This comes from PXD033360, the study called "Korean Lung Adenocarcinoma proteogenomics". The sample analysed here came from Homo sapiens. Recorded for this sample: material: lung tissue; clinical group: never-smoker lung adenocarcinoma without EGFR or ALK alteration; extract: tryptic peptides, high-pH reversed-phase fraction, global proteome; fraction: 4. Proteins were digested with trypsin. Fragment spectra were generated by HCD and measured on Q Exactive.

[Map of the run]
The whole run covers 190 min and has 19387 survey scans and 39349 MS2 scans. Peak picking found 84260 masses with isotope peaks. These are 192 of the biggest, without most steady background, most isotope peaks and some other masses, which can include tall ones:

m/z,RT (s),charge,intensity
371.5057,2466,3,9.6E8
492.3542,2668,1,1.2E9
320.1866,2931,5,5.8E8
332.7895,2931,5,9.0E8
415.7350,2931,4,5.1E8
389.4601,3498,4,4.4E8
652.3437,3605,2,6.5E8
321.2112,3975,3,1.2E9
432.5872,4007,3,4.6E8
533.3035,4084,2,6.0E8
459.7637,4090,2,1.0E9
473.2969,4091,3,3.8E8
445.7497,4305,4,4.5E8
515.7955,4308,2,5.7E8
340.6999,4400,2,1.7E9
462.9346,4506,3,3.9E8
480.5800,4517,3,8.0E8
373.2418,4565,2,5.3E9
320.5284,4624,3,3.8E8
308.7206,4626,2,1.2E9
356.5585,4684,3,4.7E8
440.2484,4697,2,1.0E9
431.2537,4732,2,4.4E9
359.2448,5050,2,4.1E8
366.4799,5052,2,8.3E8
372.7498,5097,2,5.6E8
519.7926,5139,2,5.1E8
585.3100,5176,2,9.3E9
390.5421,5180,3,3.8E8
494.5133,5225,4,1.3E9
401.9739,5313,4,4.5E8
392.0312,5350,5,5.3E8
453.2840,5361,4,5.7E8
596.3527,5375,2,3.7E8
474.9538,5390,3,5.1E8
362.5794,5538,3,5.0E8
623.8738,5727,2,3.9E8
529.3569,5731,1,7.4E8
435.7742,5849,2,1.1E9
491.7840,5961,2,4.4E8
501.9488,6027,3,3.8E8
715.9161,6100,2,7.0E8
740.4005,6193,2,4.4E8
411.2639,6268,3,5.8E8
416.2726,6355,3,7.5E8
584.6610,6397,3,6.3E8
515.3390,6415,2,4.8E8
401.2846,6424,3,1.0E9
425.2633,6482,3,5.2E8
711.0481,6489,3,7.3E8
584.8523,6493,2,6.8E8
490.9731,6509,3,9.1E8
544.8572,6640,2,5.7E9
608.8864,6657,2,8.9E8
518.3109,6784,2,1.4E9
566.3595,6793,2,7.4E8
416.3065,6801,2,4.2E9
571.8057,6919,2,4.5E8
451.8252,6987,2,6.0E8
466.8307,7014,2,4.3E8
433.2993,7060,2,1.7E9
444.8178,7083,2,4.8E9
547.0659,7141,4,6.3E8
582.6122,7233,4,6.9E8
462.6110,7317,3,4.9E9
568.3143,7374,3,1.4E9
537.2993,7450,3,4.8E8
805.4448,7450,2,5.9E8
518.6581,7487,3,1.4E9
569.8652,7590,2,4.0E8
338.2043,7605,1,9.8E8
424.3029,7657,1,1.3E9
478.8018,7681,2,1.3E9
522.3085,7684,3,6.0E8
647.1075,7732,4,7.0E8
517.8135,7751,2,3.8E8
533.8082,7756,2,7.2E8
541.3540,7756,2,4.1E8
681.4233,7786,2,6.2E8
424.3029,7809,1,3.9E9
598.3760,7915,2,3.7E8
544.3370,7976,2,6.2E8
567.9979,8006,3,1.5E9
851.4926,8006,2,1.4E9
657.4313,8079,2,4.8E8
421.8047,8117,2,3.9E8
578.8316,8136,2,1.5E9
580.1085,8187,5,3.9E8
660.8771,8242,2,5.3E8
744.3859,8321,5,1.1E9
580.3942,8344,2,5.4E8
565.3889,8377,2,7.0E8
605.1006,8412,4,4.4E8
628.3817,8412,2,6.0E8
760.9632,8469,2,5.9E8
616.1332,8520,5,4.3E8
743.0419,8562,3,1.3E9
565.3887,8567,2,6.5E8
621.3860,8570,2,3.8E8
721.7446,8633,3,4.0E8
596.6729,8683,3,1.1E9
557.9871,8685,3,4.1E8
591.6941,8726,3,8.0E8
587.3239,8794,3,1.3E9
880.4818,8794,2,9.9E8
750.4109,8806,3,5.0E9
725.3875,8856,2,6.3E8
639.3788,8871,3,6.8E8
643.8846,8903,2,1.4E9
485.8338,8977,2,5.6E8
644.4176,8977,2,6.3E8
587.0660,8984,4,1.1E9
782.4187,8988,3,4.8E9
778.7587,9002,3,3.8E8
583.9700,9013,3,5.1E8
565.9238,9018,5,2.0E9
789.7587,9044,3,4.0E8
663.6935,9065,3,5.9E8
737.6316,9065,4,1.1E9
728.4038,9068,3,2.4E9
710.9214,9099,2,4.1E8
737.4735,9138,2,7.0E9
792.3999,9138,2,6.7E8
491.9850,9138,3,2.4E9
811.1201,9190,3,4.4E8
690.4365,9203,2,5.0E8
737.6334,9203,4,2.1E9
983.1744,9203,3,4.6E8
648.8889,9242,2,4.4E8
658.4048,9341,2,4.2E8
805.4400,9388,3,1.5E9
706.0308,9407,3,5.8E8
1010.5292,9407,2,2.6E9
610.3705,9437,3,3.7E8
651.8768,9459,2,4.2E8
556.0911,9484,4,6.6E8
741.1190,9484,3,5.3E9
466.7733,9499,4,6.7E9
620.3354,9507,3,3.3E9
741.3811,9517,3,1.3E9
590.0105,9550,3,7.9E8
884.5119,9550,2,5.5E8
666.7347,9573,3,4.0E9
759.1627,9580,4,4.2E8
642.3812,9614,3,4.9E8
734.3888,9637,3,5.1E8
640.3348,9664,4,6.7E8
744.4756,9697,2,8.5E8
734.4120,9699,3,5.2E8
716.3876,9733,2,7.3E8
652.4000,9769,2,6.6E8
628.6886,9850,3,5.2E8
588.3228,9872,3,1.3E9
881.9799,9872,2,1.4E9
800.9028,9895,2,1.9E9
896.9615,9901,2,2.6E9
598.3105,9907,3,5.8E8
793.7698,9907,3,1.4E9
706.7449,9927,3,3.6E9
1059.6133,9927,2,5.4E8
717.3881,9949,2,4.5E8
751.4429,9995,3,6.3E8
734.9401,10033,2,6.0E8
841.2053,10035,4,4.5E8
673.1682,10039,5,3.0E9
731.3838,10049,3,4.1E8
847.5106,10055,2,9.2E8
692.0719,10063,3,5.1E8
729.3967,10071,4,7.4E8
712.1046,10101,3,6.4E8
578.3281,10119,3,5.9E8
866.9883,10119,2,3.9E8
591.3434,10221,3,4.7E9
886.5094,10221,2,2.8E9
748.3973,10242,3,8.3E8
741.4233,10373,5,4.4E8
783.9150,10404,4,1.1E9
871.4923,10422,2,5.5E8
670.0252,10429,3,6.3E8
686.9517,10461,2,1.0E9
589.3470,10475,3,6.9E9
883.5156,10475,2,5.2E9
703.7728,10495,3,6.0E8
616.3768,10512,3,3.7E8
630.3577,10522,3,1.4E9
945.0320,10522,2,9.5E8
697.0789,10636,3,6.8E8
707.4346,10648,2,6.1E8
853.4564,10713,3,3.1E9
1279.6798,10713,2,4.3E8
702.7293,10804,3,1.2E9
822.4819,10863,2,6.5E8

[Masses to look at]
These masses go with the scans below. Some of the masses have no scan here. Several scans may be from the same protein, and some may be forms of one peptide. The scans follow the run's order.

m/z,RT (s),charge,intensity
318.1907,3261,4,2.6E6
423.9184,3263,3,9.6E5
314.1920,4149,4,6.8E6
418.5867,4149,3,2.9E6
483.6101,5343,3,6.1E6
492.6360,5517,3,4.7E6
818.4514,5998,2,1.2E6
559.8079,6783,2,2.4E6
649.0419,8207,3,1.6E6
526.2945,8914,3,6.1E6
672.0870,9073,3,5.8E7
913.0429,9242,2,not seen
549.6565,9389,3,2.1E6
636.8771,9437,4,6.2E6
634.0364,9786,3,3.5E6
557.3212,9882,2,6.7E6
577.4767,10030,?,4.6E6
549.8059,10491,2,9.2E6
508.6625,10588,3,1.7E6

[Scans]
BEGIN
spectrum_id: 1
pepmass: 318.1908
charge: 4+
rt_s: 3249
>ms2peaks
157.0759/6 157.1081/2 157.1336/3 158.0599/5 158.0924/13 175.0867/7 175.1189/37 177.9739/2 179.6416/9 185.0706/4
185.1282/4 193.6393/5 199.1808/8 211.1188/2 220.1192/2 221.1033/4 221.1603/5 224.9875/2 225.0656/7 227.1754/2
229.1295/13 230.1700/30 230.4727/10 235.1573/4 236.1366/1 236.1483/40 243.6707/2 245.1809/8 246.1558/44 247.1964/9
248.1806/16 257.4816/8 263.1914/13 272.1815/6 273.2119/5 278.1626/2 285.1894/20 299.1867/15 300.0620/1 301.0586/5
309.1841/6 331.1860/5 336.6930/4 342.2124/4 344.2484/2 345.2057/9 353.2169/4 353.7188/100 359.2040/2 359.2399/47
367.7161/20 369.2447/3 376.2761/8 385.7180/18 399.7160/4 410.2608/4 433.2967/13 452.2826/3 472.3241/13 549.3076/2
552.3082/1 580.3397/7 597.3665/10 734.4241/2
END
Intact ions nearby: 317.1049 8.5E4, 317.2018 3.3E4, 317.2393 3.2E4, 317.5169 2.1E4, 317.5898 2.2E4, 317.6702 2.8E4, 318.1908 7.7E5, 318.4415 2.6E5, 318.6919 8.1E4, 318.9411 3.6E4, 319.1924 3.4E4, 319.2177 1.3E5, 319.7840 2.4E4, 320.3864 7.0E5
Peptide matches: {"(tmt)-RM(ox)QHLIAR": "high"}
From: Pyruvate kinase PKM (PKM, P14618)
Assignments:
ion	m/z
y1+	175.12
y2+	246.16
y3+	359.24
y4+	472.32
b1++	193.64
b3++	331.19
b4++	399.72
y1-H2O+	157.11
y1-NH3+	158.09
y2-NH3+	229.13
y3-NH3+	342.21
b3-CH4SO+	597.37
b4-CH4SO+	734.42
cleaved tag	230.17

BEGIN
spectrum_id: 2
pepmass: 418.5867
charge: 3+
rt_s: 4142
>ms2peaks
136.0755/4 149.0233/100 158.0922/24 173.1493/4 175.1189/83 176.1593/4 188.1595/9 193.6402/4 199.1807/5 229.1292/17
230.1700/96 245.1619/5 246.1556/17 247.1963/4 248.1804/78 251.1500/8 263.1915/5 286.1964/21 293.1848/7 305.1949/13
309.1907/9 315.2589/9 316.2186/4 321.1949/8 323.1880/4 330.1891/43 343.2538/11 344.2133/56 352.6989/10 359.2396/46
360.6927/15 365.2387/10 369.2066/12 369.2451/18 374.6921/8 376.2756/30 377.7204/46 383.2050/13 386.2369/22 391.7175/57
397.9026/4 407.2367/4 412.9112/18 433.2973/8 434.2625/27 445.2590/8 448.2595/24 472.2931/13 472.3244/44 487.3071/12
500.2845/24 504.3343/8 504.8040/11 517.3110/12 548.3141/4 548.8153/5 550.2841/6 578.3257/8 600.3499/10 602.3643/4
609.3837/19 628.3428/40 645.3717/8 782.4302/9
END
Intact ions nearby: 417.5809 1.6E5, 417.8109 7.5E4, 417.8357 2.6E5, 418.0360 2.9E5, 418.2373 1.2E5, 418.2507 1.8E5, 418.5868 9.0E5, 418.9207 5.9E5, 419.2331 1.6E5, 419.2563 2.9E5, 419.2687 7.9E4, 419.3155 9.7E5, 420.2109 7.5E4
Relative to scan 1, this peptide measures about 16.00 Da lighter. Recurring here: that scan's b1++, y1+, y2+, y3+ and y4+. Moved by the same mass, divided by the ion's charge: that scan's b3++ to 323.19, b4++ to 391.72.
Peptide matches: {"(tmt)-RMQHLIAR": "high"}
From: Pyruvate kinase PKM (PKM, P14618)
Assignments:
ion	m/z
y1+	175.12
y2+	246.16
y3+	359.24
y4+	472.32
y5+	609.38
y5++	305.19
b1++	193.64
b2+	517.31
b3+	645.37
b3++	323.19
b4+	782.43
b4++	391.72
b5++	448.26
b6++	504.80
y1-NH3+	158.09
y2-NH3+	229.13
b2-NH3+	500.28
b3-NH3+	628.34
b4-NH3++	383.21
precursor-NH3+++	412.91
cleaved tag	230.17

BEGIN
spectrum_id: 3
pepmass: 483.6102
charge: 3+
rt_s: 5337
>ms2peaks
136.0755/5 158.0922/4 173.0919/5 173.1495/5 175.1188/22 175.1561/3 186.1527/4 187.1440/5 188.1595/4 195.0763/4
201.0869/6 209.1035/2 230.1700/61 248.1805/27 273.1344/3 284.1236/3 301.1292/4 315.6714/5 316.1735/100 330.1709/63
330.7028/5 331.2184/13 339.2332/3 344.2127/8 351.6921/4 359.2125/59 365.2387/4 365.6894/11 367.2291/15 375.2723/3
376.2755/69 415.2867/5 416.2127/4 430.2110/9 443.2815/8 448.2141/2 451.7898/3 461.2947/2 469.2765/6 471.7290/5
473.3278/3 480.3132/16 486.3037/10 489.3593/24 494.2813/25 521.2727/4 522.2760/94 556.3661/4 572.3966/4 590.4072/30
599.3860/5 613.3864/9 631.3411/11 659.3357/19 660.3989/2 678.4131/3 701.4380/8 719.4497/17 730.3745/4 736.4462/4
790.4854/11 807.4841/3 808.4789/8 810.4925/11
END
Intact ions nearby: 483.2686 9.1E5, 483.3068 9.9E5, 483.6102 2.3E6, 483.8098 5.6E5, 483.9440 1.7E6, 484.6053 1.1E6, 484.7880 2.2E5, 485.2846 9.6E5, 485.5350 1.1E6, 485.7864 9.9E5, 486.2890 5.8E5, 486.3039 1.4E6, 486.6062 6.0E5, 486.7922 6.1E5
Peptide matches: {"(tmt)-EYHAETIK(tmt)": "high"}
From: Pyruvate kinase PKM (PKM, P14618)
Assignments:
ion	m/z
y1+	376.28
y2+	489.36
y3+	590.41
y4+	719.45
y5+	790.49
b1+	359.21
b2+	522.28
b3+	659.34
b3++	330.17
b4+	730.37
b4++	365.69
b5++	430.21
y3-H2O+	572.40
y4-H2O+	701.44
b6-H2O++	471.73
a1+	331.22
a2+	494.28
a3+	631.34
int. AE-CO	173.09
int. AE	201.09
int. HA	209.10
int. YH-CO	273.13
int. YH	301.13
Imm-Y	136.08
cleaved tag	230.17

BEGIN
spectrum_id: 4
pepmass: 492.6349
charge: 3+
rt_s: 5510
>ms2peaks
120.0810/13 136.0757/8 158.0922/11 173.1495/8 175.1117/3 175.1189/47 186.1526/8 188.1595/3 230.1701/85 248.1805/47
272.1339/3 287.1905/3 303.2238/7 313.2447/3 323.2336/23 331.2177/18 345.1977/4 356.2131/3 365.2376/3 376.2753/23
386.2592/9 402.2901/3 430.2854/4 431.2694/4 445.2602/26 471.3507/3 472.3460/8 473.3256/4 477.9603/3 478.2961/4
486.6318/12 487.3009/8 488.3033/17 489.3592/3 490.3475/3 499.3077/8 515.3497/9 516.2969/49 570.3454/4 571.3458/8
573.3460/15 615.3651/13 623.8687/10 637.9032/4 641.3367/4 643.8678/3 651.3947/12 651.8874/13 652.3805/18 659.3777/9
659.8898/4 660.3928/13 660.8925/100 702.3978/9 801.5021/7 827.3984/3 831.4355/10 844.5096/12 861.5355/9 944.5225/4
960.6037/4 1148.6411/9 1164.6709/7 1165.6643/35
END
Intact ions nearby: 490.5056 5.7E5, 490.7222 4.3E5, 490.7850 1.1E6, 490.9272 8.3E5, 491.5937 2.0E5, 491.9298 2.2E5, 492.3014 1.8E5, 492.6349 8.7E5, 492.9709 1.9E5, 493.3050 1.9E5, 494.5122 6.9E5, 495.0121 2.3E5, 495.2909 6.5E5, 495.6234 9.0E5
Peptide matches: {"(tmt)-TNAVSEIK(tmt)R": "high"}
From: Drebrin-like protein (DBNL, Q9UJU6)
Assignments:
ion	m/z
y1+	175.12
y3++	323.23
y5+	861.54
y5++	431.27
y6+	960.60
y8++	573.35
b1+	331.22
b2+	445.26
b3+	516.30
b4+	615.37
b5+	702.40
b6+	831.44
b7+	944.52
b8++	651.39
y1-NH3+	158.09
y2-NH3+	515.35
y5-NH3+	844.51
a1+	303.22
a3+	488.30
precursor-H2O+++	486.63
cleaved tag	230.17

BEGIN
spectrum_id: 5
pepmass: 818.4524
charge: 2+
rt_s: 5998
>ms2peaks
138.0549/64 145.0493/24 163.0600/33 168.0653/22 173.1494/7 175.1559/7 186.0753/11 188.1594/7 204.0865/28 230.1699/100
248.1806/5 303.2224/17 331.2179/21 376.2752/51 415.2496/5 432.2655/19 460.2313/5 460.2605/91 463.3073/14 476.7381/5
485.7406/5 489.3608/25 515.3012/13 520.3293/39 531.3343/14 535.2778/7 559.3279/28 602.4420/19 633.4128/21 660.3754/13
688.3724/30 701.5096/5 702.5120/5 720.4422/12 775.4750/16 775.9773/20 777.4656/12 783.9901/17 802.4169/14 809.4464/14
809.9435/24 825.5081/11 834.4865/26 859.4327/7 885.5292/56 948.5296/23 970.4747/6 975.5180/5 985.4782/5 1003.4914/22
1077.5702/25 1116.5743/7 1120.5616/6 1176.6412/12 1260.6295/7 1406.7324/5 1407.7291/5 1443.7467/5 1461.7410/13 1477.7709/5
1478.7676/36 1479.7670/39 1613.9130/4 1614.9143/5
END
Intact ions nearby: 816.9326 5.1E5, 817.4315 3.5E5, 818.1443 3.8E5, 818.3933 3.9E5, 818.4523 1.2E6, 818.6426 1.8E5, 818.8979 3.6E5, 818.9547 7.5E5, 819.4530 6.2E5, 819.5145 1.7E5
Peptide matches: {"(tmt)-TEVENGGSLGSK(tmt)": "high"}
From: Pyruvate kinase PKM (PKM, P14618)
Assignments:
ion	m/z
y1+	376.28
y2+	463.31
y3+	520.33
y4+	633.41
y5+	720.44
y6+	777.47
y7+	834.49
y8+	948.53
y9+	1077.57
y10+	1176.64
b1+	331.22
b2+	460.26
b3+	559.33
b4+	688.37
b5+	802.42
b6+	859.43
b8+	1003.49
b9+	1116.57
b11+	1260.63
b8-H2O+	985.48
a1+	303.22
a2+	432.27
a3+	531.33
a4+	660.38
precursor-H2O++	809.45
precursor-NH3++	809.94
cleaved tag	230.17

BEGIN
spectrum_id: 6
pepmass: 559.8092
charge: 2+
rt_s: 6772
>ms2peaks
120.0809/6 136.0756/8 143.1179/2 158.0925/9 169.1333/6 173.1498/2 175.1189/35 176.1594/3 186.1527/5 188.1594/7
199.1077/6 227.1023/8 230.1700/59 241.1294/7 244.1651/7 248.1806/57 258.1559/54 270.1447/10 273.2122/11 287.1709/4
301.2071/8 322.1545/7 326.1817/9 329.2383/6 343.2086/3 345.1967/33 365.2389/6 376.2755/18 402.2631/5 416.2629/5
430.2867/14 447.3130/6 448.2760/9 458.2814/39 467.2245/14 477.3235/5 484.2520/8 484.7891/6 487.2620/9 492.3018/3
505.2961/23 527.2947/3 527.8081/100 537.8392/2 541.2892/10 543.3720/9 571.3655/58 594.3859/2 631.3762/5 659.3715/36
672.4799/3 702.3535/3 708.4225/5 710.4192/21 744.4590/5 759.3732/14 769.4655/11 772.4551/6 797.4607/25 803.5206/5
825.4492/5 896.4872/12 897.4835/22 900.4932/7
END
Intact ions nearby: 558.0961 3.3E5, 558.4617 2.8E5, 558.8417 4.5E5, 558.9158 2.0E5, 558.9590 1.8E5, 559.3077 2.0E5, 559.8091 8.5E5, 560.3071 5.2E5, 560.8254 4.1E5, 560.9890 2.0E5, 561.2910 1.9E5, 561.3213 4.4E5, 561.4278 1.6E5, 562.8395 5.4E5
Peptide matches: {"(tmt)-DLLPEM(ox)R": "fairly high"}
From: Ribonuclease T2 (RNASET2, O00584)
Assignments:
ion	m/z
y1+	175.12
y2+	322.15
b1+	345.20
b2+	458.28
b3+	571.37
b5+	797.46
y1-NH3+	158.09
y2-CH4SO+	258.16
y4-CH4SO+	484.25
y6-CH4SO+	710.42
a2+	430.29
a3+	543.37
a5+	769.47
precursor-CH4SO++	527.81
cleaved tag	230.17

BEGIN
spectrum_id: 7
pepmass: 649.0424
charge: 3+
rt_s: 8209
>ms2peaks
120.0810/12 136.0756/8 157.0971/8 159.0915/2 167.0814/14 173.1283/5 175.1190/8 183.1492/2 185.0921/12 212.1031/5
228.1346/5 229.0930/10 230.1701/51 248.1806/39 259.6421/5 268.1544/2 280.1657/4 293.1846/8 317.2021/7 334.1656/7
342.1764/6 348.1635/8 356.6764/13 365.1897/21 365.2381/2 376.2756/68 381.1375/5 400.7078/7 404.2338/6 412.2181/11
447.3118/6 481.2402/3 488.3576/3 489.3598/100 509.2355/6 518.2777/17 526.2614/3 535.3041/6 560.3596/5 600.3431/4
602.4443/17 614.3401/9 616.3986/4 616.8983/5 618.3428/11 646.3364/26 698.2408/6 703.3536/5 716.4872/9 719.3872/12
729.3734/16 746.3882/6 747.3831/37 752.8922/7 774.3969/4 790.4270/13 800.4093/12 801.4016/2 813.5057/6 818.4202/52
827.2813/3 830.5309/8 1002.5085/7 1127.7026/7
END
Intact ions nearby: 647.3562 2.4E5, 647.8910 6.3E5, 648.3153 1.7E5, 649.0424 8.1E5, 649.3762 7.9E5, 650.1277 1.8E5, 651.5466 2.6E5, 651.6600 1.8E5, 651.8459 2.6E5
Peptide matches: {"(tmt)-SSNQTAPSLNNIIK(tmt)": "high"}
From: Centrosomal protein of 131 kDa (CEP131, Q9UPN4)
Assignments:
ion	m/z
y1+	376.28
y2+	489.36
y3+	602.44
y4+	716.49
y5+	830.53
y8+	1127.70
b1+	317.20
b2+	404.23
b3+	518.28
b4+	646.34
b5+	747.38
b6+	818.42
b8+	1002.51
y5-NH3+	813.51
b5-H2O+	729.37
b6-H2O+	800.41
b6-NH3+	801.40
a4+	618.34
a5+	719.39
a6+	790.43
int. PS-CO	157.10
int. PS-H2O	167.08
int. PS	185.09
int. LN	228.13
int. NN	229.09
int. LNN	342.18
int. PSLN	412.22
int. PSLNN	526.26
cleaved tag	230.17

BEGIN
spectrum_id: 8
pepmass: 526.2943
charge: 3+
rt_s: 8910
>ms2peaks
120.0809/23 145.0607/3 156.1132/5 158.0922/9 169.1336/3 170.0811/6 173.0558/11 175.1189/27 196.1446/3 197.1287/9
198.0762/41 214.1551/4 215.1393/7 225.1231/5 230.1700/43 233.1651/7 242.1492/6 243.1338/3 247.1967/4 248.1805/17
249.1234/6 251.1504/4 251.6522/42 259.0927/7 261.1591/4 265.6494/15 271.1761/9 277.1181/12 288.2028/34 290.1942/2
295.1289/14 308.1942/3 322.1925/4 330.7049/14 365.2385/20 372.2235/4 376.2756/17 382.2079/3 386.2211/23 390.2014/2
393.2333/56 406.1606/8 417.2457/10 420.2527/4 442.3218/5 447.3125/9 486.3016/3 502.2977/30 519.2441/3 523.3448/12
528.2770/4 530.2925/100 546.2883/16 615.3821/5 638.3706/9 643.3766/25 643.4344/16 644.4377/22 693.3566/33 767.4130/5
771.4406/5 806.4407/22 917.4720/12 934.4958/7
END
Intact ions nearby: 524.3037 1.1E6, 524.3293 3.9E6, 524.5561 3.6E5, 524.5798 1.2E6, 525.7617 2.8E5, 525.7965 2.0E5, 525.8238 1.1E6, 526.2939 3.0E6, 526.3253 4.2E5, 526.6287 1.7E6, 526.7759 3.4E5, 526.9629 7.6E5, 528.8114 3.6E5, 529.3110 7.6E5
Peptide matches: {"(tmt)-YHLQLFEELR": "high"}
From: Pyruvate kinase PKM (PKM, P14618)
Assignments:
ion	m/z
y1+	175.12
y2+	288.20
y3+	417.25
y4+	546.29
y5+	693.36
y6+	806.44
y7+	934.50
b1+	393.23
b2+	530.29
b2++	265.65
b3+	643.38
b3++	322.19
b4+	771.44
b4++	386.22
y1-NH3+	158.09
y2-NH3+	271.18
y4-H2O+	528.28
y7-NH3+	917.47
a1+	365.24
a2+	502.30
a3+	615.38
int. LQ-CO	214.16
int. EL-CO	215.14
int. EL-H2O	225.12
int. LF-CO	233.17
int. LQ	242.15
int. EL	243.13
int. FE-CO	249.12
int. HL	251.15
int. EE	259.09
int. LF	261.16
int. FE	277.12
int. LFE	390.20
int. FEE	406.16
int. LFEE	519.24
Imm-F	120.08
cleaved tag	230.17

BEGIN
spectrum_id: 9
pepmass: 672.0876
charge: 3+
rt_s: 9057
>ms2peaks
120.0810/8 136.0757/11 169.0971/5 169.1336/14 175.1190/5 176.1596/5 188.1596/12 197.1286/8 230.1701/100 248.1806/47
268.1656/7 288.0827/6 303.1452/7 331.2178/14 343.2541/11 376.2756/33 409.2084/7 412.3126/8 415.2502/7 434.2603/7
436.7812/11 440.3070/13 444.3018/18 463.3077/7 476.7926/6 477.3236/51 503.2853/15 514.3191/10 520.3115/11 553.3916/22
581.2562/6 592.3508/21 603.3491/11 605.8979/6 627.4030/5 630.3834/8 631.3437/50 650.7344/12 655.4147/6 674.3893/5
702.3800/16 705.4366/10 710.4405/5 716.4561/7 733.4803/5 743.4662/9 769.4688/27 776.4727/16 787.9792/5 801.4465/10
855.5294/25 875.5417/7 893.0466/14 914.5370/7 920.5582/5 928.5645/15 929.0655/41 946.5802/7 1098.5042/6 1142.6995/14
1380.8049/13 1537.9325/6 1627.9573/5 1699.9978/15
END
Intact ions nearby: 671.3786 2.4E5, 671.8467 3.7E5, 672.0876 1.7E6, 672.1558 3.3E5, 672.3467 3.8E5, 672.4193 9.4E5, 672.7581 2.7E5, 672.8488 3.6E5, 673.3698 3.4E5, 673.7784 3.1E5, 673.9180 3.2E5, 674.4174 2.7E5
Peptide matches: {"(tmt)-PILYRPVAVALDTK(tmt)": "high"}
From: Pyruvate kinase PKM (PKM, P14618)
Assignments:
ion	m/z
y1+	376.28
y2+	477.32
y3+	592.35
y4+	705.44
y5+	776.47
y6+	875.54
y7+	946.58
y9+	1142.70
y12++	787.98
b2+	440.31
b3+	553.39
b4+	716.46
b5++	436.78
b10++	655.41
b12+	1537.93
b12++	769.47
y7-H2O+	928.56
y8-H2O++	514.32
b5-NH3+	855.53
b6-NH3++	476.79
a2+	412.31
int. PVA	268.17
Imm-Y	136.08
cleaved tag	230.17

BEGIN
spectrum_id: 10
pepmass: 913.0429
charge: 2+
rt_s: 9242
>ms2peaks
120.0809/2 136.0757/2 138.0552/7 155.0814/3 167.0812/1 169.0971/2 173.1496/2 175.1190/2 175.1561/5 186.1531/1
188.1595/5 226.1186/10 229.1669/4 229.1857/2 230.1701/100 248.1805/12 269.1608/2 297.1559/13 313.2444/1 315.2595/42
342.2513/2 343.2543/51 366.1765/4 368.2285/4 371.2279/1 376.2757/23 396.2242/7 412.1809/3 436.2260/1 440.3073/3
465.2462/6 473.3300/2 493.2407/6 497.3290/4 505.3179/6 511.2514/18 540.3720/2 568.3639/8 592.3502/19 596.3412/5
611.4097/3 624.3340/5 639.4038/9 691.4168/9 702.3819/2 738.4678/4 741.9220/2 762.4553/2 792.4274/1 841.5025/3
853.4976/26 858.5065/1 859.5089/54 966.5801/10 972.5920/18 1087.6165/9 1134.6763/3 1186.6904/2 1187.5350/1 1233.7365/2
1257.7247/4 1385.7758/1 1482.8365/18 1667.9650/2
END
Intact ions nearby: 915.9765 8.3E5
Peptide matches: {"(tmt)-LPGAAVDLPAVSEK(tmt)": "high"}
From: Pyruvate kinase PKM (PKM, P14618)
Assignments:
ion	m/z
y1+	376.28
y2+	505.32
y3+	592.35
y4+	691.42
y5+	762.46
y6+	859.51
y7+	972.59
y8+	1087.62
y9+	1186.69
y10+	1257.72
y12+	1385.78
y13+	1482.84
y13++	741.92
b1+	343.25
b2+	440.31
b3+	497.33
b4+	568.36
b5+	639.40
b6+	738.47
b7+	853.50
b8+	966.58
b10+	1134.68
b11+	1233.74
y6-H2O+	841.50
a1+	315.26
a4+	540.37
a5+	611.41
int. PG	155.08
int. PA	169.10
int. PGA	226.12
int. PGAA	297.16
int. PGAAV	396.22
int. PGAAVD	511.25
cleaved tag	230.17

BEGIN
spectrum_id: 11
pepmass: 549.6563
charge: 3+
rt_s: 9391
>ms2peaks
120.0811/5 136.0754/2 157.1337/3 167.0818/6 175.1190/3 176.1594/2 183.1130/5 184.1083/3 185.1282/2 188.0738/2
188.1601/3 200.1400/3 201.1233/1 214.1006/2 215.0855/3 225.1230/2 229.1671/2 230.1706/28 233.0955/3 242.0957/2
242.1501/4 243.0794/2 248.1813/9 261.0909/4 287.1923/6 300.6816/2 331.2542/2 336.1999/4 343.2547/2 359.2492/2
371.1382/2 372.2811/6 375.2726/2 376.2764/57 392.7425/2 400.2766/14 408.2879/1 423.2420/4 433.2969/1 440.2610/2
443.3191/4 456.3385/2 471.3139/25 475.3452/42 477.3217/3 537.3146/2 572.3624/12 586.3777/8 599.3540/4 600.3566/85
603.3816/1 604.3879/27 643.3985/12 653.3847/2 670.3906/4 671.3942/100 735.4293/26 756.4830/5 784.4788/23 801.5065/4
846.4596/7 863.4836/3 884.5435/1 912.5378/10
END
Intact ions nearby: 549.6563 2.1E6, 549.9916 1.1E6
Peptide matches: {"(tmt)-GLAEALQMEVK(tmt)": "high"}
From: 3-ketodihydrosphingosine reductase (KDSR, Q06136)
Assignments:
ion	m/z
y1+	376.28
y2+	475.35
y3+	604.39
y4+	735.43
y5+	863.48
b1+	287.19
b2+	400.28
b3+	471.31
b4+	600.36
b5+	671.39
b6+	784.48
b7+	912.54
y1-NH3+	359.25
y3-H2O+	586.38
y5-NH3+	846.46
y5-H2O++	423.24
b5-H2O+	653.38
a2+	372.28
a3+	443.32
a4+	572.36
a5+	643.40
a6+	756.48
a7+	884.54
int. LA-CO	157.13
int. LA	185.13
int. ME-CO	233.10
int. LQ	242.15
int. ME-H2O	243.08
int. ME	261.09
cleaved tag	230.17

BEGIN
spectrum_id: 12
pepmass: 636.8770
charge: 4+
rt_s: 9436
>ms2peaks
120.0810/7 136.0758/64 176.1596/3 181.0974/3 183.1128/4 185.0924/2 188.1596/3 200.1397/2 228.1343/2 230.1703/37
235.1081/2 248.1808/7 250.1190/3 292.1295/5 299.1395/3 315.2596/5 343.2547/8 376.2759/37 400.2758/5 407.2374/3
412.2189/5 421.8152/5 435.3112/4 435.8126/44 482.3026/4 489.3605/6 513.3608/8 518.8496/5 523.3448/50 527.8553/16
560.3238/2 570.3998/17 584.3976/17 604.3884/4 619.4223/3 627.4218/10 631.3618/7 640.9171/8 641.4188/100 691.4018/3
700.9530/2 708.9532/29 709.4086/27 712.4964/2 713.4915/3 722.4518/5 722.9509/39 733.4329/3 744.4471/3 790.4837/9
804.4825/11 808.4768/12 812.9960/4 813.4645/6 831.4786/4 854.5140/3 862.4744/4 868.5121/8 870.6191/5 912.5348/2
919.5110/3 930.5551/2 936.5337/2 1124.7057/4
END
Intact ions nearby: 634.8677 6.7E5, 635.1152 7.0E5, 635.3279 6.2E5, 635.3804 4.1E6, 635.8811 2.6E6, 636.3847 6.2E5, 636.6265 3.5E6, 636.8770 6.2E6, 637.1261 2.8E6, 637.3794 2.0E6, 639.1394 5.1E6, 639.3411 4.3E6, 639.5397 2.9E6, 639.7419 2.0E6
Peptide matches: {"(tmt)-LGIK(tmt)PSINYYQVADFK(tmt) via the M+1 peak": "high"}
From: Ribonuclease T2 (RNASET2, O00584)
Assignments:
ion	m/z
y1+	376.28
y2+	523.34
y4+	709.41
y5+	808.48
y6+	936.53
b1+	343.25
b2+	400.28
b3+	513.36
b4+	870.62
b4++	435.81
b6++	527.86
b7++	584.40
b8++	641.42
b9++	722.95
b10++	804.48
b11++	868.51
y4-H2O+	691.40
y6-NH3+	919.51
b6-H2O++	518.85
a1+	315.26
int. PS	185.09
int. IN-CO	200.14
int. IN	228.13
int. YQ	292.13
int. PSIN	412.22
Imm-F	120.08
Imm-Y	136.08
cleaved tag	230.17

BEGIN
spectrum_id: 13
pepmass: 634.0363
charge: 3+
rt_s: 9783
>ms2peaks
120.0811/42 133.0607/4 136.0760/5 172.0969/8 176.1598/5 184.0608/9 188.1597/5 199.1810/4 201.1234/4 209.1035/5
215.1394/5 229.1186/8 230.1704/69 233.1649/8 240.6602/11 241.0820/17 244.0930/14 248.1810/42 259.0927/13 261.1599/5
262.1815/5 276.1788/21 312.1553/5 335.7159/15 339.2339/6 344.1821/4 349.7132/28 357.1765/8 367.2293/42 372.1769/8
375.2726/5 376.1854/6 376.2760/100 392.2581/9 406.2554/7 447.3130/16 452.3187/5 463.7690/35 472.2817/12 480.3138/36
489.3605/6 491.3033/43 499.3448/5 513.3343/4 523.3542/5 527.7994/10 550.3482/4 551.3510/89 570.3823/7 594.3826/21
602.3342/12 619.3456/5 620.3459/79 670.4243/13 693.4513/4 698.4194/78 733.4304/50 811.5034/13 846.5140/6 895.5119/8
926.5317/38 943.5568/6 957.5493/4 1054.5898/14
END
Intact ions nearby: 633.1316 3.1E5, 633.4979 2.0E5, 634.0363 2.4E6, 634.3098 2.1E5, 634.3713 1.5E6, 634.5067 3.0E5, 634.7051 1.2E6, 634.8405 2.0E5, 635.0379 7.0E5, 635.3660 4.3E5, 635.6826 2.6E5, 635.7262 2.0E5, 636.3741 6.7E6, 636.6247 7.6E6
Peptide matches: {"(tmt)-HLAFIDQLIEDK(tmt)": "high"}
From: Centrosomal protein of 131 kDa (CEP131, Q9UPN4)
Assignments:
ion	m/z
y1+	376.28
y2+	491.30
y3+	620.35
y4+	733.43
y5+	846.51
b1+	367.23
b2+	480.31
b2++	240.66
b3+	551.35
b3++	276.18
b4+	698.42
b4++	349.71
b5+	811.50
b5++	406.26
b6+	926.53
b6++	463.77
b7+	1054.59
b7++	527.80
y3-H2O+	602.33
y6-NH3+	957.55
a1+	339.23
a2+	452.32
a3+	523.35
a4+	670.42
int. ID-CO	201.12
int. ID	229.12
int. FI-CO	233.16
int. DQ	244.09
int. FI	261.16
int. IDQ	357.18
int. FID	376.19
Imm-F	120.08
cleaved tag	230.17

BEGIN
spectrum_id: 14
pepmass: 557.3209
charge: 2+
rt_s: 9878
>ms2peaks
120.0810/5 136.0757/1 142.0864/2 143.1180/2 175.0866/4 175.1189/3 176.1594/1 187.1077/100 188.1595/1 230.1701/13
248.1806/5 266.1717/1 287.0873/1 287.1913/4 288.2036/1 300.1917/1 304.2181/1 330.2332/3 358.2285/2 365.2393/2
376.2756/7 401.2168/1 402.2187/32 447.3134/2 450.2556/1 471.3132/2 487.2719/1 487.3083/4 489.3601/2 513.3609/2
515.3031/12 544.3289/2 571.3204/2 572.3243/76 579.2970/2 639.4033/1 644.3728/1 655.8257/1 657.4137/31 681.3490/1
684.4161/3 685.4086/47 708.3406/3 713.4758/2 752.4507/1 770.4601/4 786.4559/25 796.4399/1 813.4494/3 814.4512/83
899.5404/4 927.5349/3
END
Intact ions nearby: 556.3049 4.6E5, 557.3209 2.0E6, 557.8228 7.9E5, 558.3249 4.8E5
Peptide matches: {"(tmt)-GDLGIEIPA": "high"}
From: Pyruvate kinase PKM (PKM, P14618) (or a close relative)
Assignments:
ion	m/z
y2+	187.11
y3+	300.19
b1+	287.19
b2+	402.22
b3+	515.30
b4+	572.32
b5+	685.41
b6+	814.45
b7+	927.53
b6-H2O+	796.44
a3+	487.31
a4+	544.33
a5+	657.41
a6+	786.46
a7+	899.54
cleaved tag	230.17

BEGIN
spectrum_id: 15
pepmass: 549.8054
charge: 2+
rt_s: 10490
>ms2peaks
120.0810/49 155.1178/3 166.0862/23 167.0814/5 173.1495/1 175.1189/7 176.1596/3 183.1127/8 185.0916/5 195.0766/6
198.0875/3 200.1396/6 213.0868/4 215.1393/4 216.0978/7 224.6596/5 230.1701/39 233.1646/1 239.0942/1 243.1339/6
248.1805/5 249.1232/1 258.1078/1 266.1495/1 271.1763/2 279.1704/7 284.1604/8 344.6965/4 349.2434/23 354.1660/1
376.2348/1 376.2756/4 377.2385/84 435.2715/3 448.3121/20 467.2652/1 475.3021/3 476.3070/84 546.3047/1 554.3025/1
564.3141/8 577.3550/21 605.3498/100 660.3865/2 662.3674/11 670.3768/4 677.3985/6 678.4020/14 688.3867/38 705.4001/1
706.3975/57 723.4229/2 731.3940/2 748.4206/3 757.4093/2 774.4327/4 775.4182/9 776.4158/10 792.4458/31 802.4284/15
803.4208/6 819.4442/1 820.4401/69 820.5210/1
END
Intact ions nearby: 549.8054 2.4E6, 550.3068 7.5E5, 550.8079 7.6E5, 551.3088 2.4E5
Peptide matches: {"(tmt)-FVETNLF": "high"}
From: N-terminal kinase-like protein (SCYL1, Q96KG9)
Assignments:
ion	m/z
y1+	166.09
y2+	279.17
b1+	377.24
b2+	476.31
b3+	605.35
b4+	706.40
b5+	820.44
b4-H2O+	688.39
b5-H2O+	802.43
b5-NH3+	803.42
a1+	349.24
a2+	448.31
a3+	577.36
a4+	678.40
a5+	792.45
int. TN-H2O	198.09
int. TN	216.10
Imm-F	120.08
cleaved tag	230.17

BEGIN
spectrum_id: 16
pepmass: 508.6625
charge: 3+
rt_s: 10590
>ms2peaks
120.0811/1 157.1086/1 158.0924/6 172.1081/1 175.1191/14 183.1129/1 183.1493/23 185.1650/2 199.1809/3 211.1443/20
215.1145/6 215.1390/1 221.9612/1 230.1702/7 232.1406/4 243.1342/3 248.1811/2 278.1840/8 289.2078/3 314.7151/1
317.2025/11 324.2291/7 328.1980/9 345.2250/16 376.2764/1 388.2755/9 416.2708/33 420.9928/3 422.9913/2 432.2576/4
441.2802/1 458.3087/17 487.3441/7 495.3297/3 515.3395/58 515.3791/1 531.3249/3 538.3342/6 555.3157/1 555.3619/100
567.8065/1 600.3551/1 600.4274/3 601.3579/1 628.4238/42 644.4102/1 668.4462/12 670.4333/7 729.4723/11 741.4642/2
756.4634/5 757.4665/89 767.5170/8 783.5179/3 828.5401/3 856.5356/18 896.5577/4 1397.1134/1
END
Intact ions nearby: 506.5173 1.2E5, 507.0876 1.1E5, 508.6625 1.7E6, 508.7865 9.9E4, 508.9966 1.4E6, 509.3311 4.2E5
Peptide matches: {"(tmt)-SVVLEVLPLLGR": "high"}
From: Diacylglycerol kinase theta (DGKQ, P52824)
Assignments:
ion	m/z
y1+	175.12
y2+	232.14
y3+	345.23
y4+	458.31
y5+	555.36
y5++	278.18
y6+	668.45
y7+	767.52
y8+	896.56
b1+	317.20
b2+	416.27
b3+	515.34
b4+	628.42
b5+	757.47
b6+	856.54
y1-H2O+	157.11
y1-NH3+	158.09
y2-NH3+	215.11
y3-NH3+	328.20
y4-NH3+	441.28
y5-NH3+	538.33
a1+	289.21
a2+	388.28
a3+	487.34
a4+	600.43
a5+	729.47
a6+	828.54
int. LP-CO	183.15
int. LP	211.14
int. LE-CO	215.14
int. LE	243.13
int. LPL	324.23
cleaved tag	230.17

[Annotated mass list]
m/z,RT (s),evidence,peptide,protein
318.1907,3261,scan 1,(tmt)-RM(ox)QHLIAR,PKM
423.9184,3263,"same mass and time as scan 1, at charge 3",(tmt)-RM(ox)QHLIAR,PKM
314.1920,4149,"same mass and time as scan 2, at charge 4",(tmt)-RMQHLIAR,PKM
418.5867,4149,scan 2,(tmt)-RMQHLIAR,PKM
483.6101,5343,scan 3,(tmt)-EYHAETIK(tmt),PKM
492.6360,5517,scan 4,(tmt)-TNAVSEIK(tmt)R,DBNL
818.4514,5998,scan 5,(tmt)-TEVENGGSLGSK(tmt),PKM
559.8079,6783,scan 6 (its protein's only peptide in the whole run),(tmt)-DLLPEM(ox)R,RNASET2 (rests on one peptide)
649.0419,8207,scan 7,(tmt)-SSNQTAPSLNNIIK(tmt),CEP131
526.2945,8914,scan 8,(tmt)-YHLQLFEELR,PKM
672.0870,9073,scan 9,(tmt)-PILYRPVAVALDTK(tmt),PKM
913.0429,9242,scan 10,(tmt)-LPGAAVDLPAVSEK(tmt),PKM
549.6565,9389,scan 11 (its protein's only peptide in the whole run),(tmt)-GLAEALQMEVK(tmt),KDSR (rests on one peptide)
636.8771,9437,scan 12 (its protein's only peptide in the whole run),(tmt)-LGIK(tmt)PSINYYQVADFK(tmt) via the M+1 peak,RNASET2 (rests on one peptide)
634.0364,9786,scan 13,(tmt)-HLAFIDQLIEDK(tmt),CEP131
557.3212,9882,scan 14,(tmt)-GDLGIEIPA,PKM (or a close relative)
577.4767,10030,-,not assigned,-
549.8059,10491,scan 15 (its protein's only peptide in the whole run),(tmt)-FVETNLF,SCYL1 (rests on one peptide)
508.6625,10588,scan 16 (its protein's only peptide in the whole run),(tmt)-SVVLEVLPLLGR,DGKQ (rests on one peptide)

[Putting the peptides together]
- Scans 1, 2, 3, 5, 8, 9, 10 and 14: 7 peptides of Pyruvate kinase PKM (PKM, P14618). These scans cover residues 82-89, 102-115, 195-206, 211-224, 295-303, 376-383 and 390-399 of its 531 residues. 1 of the peptides could also come from a close relative.
- Scans 6 and 12: 2 peptides of Ribonuclease T2 (RNASET2, O00584). These scans cover residues 88-94 and 154-169 of its 256 residues.
- Scans 7 and 13: 2 peptides of Centrosomal protein of 131 kDa (CEP131, Q9UPN4). These scans cover residues 201-214 and 630-641 of its 1083 residues.